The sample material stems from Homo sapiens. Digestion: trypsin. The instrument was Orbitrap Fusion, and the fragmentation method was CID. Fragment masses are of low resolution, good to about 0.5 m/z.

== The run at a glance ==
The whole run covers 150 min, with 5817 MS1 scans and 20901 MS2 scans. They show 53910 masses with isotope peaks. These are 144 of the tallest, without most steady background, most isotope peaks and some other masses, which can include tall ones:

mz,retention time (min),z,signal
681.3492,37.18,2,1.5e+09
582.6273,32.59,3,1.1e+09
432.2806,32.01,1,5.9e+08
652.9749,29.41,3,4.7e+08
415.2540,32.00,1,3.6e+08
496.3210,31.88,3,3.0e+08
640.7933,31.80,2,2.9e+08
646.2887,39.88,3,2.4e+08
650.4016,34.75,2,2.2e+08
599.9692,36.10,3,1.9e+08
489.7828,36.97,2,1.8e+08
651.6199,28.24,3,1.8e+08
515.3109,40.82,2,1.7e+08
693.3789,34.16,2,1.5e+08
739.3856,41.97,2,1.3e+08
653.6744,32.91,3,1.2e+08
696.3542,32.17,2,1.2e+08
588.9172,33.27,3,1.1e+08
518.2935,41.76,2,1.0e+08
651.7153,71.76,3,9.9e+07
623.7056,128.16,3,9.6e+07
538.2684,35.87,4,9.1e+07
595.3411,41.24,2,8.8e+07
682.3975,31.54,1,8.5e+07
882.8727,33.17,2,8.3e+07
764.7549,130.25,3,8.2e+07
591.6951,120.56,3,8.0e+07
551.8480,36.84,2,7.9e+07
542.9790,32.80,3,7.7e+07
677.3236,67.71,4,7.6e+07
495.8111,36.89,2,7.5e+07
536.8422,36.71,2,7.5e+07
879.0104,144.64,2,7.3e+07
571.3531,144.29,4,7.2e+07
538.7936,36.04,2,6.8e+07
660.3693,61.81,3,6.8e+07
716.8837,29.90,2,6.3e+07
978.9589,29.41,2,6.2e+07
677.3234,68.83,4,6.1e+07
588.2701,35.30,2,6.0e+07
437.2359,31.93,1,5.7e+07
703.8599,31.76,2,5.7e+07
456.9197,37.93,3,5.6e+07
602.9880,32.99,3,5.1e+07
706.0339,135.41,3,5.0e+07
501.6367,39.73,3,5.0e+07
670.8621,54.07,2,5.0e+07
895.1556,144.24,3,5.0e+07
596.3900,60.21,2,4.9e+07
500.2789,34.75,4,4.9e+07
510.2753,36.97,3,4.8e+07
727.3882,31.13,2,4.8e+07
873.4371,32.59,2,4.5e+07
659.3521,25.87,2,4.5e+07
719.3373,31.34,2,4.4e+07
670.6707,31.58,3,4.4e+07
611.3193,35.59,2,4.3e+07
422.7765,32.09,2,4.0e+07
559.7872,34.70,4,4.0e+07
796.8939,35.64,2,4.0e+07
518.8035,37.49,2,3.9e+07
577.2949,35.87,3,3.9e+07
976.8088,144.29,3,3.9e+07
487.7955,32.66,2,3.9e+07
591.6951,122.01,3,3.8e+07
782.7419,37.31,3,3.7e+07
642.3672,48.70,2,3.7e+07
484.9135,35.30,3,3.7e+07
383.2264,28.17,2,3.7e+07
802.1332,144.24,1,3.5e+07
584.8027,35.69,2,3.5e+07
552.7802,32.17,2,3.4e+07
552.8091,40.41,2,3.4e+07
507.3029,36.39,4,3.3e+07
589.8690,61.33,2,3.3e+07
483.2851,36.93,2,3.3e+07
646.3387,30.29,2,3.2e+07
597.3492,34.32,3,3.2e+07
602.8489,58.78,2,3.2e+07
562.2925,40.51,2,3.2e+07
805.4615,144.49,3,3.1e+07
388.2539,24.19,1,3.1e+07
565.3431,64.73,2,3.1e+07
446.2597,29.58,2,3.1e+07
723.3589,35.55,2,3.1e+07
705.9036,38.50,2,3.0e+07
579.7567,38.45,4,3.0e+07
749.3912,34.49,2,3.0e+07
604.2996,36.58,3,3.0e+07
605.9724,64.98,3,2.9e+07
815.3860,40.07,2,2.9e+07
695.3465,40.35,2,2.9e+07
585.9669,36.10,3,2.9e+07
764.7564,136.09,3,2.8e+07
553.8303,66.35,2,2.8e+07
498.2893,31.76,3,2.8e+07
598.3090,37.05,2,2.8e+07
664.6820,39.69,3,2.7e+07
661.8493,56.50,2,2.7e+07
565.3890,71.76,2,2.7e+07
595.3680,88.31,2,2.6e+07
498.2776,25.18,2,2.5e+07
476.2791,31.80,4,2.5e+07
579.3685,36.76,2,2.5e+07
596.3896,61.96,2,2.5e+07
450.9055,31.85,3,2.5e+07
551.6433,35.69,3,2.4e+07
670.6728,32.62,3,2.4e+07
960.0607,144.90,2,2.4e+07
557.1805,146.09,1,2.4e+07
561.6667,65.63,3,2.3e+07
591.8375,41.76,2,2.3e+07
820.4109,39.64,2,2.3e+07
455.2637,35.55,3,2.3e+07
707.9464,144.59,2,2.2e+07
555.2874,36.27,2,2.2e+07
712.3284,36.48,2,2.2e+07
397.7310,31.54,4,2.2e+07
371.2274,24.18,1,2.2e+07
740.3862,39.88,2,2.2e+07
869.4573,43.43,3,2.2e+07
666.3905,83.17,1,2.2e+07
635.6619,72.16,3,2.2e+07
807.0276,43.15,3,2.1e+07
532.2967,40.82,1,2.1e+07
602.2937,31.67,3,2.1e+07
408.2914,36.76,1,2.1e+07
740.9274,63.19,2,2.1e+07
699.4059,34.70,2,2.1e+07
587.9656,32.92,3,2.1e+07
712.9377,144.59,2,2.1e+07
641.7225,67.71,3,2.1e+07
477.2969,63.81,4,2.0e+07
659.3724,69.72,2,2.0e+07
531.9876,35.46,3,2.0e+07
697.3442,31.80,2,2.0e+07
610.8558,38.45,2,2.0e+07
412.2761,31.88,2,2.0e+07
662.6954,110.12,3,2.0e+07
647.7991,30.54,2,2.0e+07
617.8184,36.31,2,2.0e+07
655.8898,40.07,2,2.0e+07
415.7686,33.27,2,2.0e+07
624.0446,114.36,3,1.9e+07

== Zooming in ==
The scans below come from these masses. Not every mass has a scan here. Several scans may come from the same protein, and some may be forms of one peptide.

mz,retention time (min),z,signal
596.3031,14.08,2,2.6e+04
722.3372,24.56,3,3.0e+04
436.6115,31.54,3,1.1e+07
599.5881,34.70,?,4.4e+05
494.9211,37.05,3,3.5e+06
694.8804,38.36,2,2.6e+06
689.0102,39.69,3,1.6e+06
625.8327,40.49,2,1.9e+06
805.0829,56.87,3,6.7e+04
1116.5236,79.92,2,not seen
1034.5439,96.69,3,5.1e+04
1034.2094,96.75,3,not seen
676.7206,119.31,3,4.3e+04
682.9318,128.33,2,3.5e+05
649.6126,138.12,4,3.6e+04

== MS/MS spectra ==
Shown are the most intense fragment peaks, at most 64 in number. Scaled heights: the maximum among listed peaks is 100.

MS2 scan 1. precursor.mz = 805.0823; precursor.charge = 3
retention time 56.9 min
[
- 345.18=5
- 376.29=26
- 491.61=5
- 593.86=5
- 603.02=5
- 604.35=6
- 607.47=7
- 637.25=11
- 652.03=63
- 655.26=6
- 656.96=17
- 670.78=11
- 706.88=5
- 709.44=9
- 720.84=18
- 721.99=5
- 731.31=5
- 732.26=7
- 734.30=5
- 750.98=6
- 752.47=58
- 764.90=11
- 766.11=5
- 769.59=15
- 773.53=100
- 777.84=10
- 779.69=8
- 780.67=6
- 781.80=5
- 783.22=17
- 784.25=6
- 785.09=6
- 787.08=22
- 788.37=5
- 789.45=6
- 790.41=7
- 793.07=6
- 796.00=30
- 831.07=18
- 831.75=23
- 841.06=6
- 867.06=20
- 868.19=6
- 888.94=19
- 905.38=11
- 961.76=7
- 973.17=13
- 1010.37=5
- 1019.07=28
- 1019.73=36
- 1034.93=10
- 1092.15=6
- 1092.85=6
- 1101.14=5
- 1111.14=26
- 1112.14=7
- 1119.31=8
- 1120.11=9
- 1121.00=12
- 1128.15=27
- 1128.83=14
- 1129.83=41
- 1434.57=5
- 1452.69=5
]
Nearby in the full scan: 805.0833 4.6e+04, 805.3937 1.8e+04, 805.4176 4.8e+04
Proposed sequence: (tmt)-DYEN(deam)DEDVNK(tmt)QLDK(tmt)
P(correct): 98%
Lower-ranked matches: none in contention
Source protein: Trafficking protein particle complex subunit 3 (TRAPPC3, O43617)
Assignments: y1 = 376.29, y3 = 604.35, y4 = 732.26, y7²⁺ = 652.03, y8²⁺ = 709.44, y9²⁺ = 773.53, y10²⁺ = 831.75, y11²⁺ = 888.94, y13²⁺ = 1034.93, b1 = 345.18, b3 = 637.25, b4 = 752.47, b7 = 1111.14, b11²⁺ = 905.38, b13²⁺ = 1019.73, y9-H2O²⁺ = 764.90, b4-H2O = 734.30, b7+i = 1112.14

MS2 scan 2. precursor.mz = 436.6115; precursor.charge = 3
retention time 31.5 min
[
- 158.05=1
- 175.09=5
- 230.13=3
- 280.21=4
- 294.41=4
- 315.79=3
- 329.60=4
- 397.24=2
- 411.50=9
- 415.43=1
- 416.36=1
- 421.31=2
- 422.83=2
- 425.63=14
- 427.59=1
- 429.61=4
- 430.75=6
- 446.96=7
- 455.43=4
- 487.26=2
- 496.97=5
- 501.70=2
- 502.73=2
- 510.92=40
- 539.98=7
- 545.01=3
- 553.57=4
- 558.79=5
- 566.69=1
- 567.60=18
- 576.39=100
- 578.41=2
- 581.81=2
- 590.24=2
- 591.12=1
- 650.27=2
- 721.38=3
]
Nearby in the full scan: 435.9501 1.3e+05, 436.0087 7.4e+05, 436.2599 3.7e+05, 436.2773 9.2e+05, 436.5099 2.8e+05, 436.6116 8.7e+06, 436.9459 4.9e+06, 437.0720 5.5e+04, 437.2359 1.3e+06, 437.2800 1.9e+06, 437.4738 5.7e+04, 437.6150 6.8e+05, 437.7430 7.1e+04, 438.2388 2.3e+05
Proposed sequence: (tmt)-K(tmt)AYAQIR
P(correct): 99%
Lower-ranked matches: none in contention
Source protein: Alpha-aminoadipic semialdehyde dehydrogenase (ALDH7A1, P49419)
Assignments: y1 = 175.09, y4 = 487.26, y5 = 650.27, y6 = 721.38, b1²⁺ = 294.41, b3²⁺ = 411.50, b4²⁺ = 446.96, b5²⁺ = 510.92, b6²⁺ = 567.60, prec-H2O³⁺ = 430.75

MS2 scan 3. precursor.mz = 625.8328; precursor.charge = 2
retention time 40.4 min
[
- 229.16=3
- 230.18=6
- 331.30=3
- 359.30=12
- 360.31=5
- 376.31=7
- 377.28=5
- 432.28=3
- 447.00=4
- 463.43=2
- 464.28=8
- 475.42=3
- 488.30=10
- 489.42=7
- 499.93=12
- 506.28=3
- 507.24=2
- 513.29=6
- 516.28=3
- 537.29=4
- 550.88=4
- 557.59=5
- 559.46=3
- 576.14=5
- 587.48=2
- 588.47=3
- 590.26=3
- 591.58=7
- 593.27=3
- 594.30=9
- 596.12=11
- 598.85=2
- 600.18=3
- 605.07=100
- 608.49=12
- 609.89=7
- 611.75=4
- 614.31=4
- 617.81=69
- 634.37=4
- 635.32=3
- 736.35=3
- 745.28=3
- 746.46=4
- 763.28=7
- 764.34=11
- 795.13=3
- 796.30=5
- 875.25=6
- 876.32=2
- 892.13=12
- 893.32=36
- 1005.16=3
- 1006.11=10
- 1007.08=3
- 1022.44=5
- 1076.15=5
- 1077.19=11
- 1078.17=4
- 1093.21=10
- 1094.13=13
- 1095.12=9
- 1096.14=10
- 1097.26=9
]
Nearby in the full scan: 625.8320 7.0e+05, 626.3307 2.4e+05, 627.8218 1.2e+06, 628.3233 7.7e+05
Proposed sequence: (tmt)-EFQEEIAR
P(correct): 98%
Lower-ranked matches: none in contention
Source protein: Kinesin-like protein KIF3C (KIF3C, O14782) (or a close relative)
Assignments: b2 = 506.28, b3 = 634.37, b4 = 763.28, y2-NH3 = 229.16, b4-NH3 = 746.46, a1 = 331.30, y3 or b1 = 359.30, y4 or b2-H2O = 488.30, prec-NH3²⁺ = 617.81

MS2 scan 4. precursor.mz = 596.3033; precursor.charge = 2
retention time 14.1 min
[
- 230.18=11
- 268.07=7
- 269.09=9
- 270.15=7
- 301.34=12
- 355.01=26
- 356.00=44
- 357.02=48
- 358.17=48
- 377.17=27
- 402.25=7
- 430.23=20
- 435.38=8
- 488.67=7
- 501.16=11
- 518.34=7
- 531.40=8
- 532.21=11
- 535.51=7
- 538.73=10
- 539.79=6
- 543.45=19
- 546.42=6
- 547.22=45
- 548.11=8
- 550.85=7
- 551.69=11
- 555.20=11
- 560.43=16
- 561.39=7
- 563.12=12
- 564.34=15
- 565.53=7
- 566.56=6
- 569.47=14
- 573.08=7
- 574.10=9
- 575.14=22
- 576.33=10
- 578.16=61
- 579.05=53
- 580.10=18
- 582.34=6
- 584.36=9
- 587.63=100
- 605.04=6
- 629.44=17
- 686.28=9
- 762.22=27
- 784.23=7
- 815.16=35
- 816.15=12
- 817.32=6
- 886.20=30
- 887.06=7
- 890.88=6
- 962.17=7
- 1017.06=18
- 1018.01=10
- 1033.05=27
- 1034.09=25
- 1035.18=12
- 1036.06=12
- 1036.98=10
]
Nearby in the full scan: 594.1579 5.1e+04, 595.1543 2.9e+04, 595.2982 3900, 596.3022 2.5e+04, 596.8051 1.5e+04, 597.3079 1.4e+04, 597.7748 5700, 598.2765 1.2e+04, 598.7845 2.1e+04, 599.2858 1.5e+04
Proposed sequence: (tmt)-AEAQGEAMR
P(correct): 99%
Lower-ranked matches: none in contention
Source protein: Protein FAM98C (FAM98C, Q17RN3)
Assignments: y3 = 377.17, y5 = 563.12, y7 = 762.22, b1 = 301.34, b2 = 430.23, b3 = 501.16, b5 = 686.28, b6 = 815.16, b7 = 886.20, a2 = 402.25, prec-H2O²⁺ = 587.63, b6+i = 816.15, b7+i = 887.06

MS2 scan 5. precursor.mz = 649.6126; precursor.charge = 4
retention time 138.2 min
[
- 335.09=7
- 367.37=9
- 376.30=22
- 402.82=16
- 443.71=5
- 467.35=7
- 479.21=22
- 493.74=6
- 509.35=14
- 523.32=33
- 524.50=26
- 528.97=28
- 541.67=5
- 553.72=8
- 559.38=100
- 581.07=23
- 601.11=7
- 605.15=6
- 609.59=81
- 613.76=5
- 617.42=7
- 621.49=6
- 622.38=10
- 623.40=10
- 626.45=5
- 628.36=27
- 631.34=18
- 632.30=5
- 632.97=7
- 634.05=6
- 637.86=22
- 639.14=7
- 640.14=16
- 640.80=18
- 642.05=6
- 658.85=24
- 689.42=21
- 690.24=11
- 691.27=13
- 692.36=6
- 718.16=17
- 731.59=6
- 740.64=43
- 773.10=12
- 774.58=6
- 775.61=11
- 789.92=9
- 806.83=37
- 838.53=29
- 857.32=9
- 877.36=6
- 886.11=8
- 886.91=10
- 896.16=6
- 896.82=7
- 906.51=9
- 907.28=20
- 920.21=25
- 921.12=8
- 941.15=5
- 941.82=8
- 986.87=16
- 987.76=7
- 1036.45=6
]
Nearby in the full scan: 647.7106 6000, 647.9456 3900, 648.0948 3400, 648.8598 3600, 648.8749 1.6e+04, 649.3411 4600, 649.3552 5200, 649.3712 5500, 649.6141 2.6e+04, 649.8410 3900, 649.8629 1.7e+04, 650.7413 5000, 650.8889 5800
Proposed sequence: (tmt)-DSPDEFPVYVGINEAK(tmt)K(tmt)
P(correct): 99%
Lower-ranked matches: none in contention
Source protein: Histone PARylation factor 1 (HPF1, Q9NWY4)
Assignments: y1 = 376.30, y2²⁺ = 367.37, y3²⁺ = 402.82, y4²⁺ = 467.35, y7²⁺ = 609.59, y8²⁺ = 658.85, y9²⁺ = 740.64, y10²⁺ = 789.92, y11²⁺ = 838.53, b3 = 528.97, b5 = 773.10, b6 = 920.21, b9²⁺ = 640.14, b11²⁺ = 718.16, b9-H2O²⁺ = 631.34, b6+i = 921.12

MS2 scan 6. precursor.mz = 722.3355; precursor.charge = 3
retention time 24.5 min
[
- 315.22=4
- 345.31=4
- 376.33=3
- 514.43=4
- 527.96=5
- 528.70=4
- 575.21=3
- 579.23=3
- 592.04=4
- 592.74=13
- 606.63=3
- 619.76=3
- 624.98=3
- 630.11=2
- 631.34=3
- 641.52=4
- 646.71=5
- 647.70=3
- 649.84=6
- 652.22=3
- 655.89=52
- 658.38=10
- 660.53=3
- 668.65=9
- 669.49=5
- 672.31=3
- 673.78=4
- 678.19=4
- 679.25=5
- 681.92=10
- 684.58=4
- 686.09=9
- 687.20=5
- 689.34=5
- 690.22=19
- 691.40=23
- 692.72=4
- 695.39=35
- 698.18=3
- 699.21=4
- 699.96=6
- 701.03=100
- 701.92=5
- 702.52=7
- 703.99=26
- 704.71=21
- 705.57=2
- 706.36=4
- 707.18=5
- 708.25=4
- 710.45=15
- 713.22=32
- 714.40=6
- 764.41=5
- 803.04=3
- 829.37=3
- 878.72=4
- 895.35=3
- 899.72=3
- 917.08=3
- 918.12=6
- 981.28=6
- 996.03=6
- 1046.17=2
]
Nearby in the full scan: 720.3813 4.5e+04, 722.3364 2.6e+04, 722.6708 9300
Proposed sequence: (tmt)-TSQLGSDHENTEEVSM(ox)R
P(correct): 90%
Lower-ranked matches: none in contention
Source protein: 12S rRNA N(4)-cytidine methyltransferase METTL15 (METTL15, A6NJ78)
Assignments: y11²⁺ = 681.92, b9²⁺ = 592.74, b11-H2O²⁺ = 691.40

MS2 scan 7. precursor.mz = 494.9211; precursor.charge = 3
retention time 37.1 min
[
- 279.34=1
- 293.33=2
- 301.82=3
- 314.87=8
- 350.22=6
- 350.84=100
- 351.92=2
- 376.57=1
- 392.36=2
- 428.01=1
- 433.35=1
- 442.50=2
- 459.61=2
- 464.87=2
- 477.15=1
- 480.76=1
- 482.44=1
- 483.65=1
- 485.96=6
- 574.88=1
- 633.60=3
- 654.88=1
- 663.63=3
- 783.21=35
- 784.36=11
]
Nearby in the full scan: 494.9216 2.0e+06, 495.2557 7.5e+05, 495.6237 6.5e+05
Proposed sequence: (tmt)-RQADPGFFC(cam)R
P(correct): 99%
Lower-ranked matches: none in contention
Source protein: Phosphomevalonate kinase (PMVK, Q15126)
Assignments: y4²⁺ = 314.87, y6 = 783.21, b4²⁺ = 350.84, y6+i = 784.36

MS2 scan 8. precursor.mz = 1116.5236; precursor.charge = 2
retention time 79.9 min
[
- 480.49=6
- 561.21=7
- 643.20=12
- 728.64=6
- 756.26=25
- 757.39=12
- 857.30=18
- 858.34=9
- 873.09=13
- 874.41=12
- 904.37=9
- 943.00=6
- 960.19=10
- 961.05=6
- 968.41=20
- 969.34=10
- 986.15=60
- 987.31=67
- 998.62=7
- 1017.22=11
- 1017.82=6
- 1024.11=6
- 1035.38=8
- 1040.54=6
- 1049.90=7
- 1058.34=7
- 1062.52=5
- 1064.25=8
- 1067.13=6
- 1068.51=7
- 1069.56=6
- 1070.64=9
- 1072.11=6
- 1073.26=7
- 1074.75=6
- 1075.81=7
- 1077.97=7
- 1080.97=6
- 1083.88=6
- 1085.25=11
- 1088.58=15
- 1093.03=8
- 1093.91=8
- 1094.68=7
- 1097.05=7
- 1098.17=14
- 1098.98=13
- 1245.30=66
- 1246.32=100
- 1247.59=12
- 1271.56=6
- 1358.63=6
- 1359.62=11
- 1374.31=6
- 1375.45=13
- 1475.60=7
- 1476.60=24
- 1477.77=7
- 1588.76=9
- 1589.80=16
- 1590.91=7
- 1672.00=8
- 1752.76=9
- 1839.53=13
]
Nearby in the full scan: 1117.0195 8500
Proposed sequence: (tmt)-YSYLTEPGMSPQSPC(cam)ER at M+1
P(correct): 60%
Lower-ranked matches: (tmt)-YSYLTEPGMSPQ(deam)SPC(cam)ER, 40%
Source protein: Isoform 2 of Ankyrin-3 (ANK3, Q12955-4) (or a close relative)
Assignments for the leading candidate: y4 = 561.21, y7 = 873.09, y8 = 960.19, y8²⁺ = 480.49, y11 = 1245.30, y12 = 1374.31, b3 = 643.20, b4 = 756.26, b5 = 857.30, b6 = 986.15, b9 = 1271.56, b10 = 1358.63, y9-H2O = 1073.26, b6-H2O = 968.41, b4+i = 757.39, b5+i = 858.34, y8+i = 961.05, b6-H2O+i = 969.34

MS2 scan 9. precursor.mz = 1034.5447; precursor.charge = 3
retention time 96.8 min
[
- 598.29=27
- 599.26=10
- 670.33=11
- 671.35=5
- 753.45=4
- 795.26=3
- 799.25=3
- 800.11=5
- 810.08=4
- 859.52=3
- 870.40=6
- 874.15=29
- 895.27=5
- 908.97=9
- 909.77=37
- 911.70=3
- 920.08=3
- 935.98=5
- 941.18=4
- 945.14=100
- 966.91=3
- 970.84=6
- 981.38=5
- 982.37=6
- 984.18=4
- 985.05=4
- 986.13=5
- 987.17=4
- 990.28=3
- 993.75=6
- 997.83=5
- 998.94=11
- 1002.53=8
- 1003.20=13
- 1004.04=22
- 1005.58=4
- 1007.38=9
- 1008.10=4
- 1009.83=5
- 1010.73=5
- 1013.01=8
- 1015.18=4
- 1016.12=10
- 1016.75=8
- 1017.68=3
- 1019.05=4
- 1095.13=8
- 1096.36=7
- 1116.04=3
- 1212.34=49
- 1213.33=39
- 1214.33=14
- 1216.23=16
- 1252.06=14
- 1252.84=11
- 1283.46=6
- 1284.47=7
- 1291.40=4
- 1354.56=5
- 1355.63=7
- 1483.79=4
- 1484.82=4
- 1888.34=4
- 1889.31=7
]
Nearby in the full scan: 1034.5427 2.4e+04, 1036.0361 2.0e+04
Proposed sequence: (tmt)-RPDPEAEAPPAGSIEAAPSSAAEPVIVSR at M+1
P(correct): 90%
Lower-ranked matches: none in contention
Source protein: OTU domain-containing protein 1 (OTUD1, Q5VV17)
Assignments: y6 = 670.33, y8 = 870.40, y12 = 1212.34, y13 = 1283.46, y14 = 1354.56, y15 = 1483.79, y21²⁺ = 1003.20, y26²⁺ = 1252.06, b3 = 598.29, b6 = 895.27, b15²⁺ = 874.15, b16²⁺ = 909.77, b17²⁺ = 945.14, b21²⁺ = 1116.04, b23²⁺ = 1216.23, b7-NH3 = 1007.38, b17-H2O²⁺ = 935.98, b3+i = 599.26, y6+i = 671.35, y12+i = 1213.33, y15+i = 1484.82

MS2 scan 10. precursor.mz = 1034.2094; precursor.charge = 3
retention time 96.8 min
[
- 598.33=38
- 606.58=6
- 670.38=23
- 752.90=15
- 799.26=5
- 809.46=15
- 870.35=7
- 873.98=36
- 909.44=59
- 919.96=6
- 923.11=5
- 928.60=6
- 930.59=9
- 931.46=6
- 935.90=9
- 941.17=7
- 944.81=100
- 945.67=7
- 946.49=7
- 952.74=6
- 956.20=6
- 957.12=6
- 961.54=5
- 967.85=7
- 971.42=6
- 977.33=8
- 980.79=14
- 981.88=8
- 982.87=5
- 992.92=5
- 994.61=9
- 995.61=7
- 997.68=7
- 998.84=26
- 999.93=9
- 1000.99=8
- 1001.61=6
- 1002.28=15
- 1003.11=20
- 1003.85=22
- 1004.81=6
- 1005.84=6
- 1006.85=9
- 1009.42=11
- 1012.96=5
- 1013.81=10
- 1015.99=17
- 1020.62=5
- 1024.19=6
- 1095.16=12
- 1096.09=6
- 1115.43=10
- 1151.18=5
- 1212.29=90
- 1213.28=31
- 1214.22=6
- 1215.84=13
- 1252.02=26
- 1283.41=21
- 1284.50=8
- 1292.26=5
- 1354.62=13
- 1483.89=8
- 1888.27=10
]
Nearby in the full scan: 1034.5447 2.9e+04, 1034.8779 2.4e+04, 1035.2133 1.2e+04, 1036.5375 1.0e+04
Proposed sequence: (tmt)-RPDPEAEAPPAGSIEAAPSSAAEPVIVSR
P(correct): 90%
Lower-ranked matches: none in contention
Source protein: OTU domain-containing protein 1 (OTUD1, Q5VV17)
Assignments: y6 = 670.38, y7 = 799.26, y8 = 870.35, y11 = 1115.43, y12 = 1212.29, y13 = 1283.41, y14 = 1354.62, y21²⁺ = 1003.85, y26²⁺ = 1252.02, b3 = 598.33, b7 = 1024.19, b13²⁺ = 752.90, b14²⁺ = 809.46, b15²⁺ = 873.98, b16²⁺ = 909.44, b17²⁺ = 944.81, b23²⁺ = 1215.84, y21-H2O²⁺ = 994.61, b17-H2O²⁺ = 935.90, y12+i = 1213.28, y13+i = 1284.50

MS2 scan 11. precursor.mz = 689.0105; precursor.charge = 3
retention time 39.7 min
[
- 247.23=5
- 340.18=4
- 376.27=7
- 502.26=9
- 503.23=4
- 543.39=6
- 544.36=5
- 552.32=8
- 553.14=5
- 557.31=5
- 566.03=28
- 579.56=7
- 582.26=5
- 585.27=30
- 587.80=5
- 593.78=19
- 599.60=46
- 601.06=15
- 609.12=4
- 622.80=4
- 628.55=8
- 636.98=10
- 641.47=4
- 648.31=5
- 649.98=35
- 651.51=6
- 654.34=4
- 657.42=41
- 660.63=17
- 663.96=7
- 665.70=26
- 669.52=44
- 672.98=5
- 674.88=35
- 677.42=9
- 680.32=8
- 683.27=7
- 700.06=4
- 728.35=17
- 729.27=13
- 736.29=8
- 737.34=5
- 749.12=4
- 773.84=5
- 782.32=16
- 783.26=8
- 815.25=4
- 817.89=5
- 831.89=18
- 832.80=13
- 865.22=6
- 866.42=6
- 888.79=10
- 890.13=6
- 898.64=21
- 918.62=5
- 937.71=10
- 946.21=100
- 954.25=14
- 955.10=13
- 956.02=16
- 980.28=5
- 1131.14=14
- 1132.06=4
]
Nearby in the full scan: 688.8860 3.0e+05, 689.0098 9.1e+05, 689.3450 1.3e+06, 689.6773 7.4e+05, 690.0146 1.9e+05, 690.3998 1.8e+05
Proposed sequence: (tmt)-GNTPESNRDESFVIDR
P(correct): 99%
Lower-ranked matches: none in contention
Source protein: Protocadherin Fat 1 (FAT1, Q14517)
Assignments: y6 = 736.29, y11²⁺ = 669.52, y15²⁺ = 890.13, y15³⁺ = 593.78, b4 = 599.60, b5 = 728.35, b8²⁺ = 543.39, b9²⁺ = 601.06, b10²⁺ = 665.70, b13²⁺ = 831.89, b14²⁺ = 888.79, b15²⁺ = 946.21, b4-NH3 = 582.26, y4 or b3 = 502.26, b12²⁺ or y13²⁺ = 782.32, y6+i = 737.34

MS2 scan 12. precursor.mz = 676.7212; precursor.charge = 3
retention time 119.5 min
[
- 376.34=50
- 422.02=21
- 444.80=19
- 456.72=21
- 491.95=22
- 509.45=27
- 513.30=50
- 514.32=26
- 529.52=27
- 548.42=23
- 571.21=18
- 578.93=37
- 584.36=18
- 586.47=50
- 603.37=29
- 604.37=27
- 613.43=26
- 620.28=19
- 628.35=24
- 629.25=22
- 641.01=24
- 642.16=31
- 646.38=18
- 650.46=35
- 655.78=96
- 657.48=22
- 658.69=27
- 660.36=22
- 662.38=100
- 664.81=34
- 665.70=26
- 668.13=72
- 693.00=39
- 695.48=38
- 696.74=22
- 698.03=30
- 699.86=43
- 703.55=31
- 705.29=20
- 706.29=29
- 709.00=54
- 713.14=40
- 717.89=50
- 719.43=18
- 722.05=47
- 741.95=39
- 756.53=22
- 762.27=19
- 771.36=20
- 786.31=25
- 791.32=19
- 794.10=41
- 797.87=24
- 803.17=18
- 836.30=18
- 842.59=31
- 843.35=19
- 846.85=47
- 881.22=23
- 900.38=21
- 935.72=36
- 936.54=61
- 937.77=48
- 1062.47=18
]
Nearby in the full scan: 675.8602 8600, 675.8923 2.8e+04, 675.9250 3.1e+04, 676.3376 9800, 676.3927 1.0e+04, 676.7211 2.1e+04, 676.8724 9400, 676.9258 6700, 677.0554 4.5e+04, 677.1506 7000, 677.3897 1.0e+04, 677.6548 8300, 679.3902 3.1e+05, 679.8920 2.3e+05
Proposed sequence: (tmt)-DLC(cam)NRVPTWAPLK(tmt)
P(correct): 99%
Lower-ranked matches: none in contention
Source protein: Spermatid perinuclear RNA-binding protein (STRBP, Q96SI9)
Assignments: y1 = 376.34, y3 = 586.47, y4 = 657.48, y8²⁺ = 571.21, y10²⁺ = 706.29, y11²⁺ = 786.31, y12²⁺ = 842.59, b5²⁺ = 444.80, b10²⁺ = 722.05

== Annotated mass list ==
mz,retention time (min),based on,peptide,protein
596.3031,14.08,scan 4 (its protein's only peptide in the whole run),(tmt)-AEAQGEAMR,FAM98C (rests on one peptide)
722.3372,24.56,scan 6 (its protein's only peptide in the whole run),(tmt)-TSQLGSDHENTEEVSM(ox)R,METTL15 (rests on one peptide)
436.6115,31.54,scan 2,(tmt)-K(tmt)AYAQIR,ALDH7A1
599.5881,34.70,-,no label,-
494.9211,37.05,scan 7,(tmt)-RQADPGFFC(cam)R,PMVK
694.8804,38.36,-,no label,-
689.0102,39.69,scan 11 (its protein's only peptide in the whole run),(tmt)-GNTPESNRDESFVIDR,FAT1 (rests on one peptide)
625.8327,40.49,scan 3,(tmt)-EFQEEIAR,KIF3C (or a close relative)
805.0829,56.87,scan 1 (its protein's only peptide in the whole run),(tmt)-DYEN(deam)DEDVNK(tmt)QLDK(tmt),TRAPPC3 (rests on one peptide)
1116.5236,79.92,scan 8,(tmt)-YSYLTEPGMSPQSPC(cam)ER at M+1 (uncertain),ANK3 (or a close relative)
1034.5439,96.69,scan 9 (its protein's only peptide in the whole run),(tmt)-RPDPEAEAPPAGSIEAAPSSAAEPVIVSR at M+1,OTUD1 (rests on one peptide)
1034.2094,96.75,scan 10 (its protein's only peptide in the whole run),(tmt)-RPDPEAEAPPAGSIEAAPSSAAEPVIVSR,OTUD1 (rests on one peptide)
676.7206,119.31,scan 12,(tmt)-DLC(cam)NRVPTWAPLK(tmt),STRBP
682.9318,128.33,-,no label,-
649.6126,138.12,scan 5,(tmt)-DSPDEFPVYVGINEAK(tmt)K(tmt),HPF1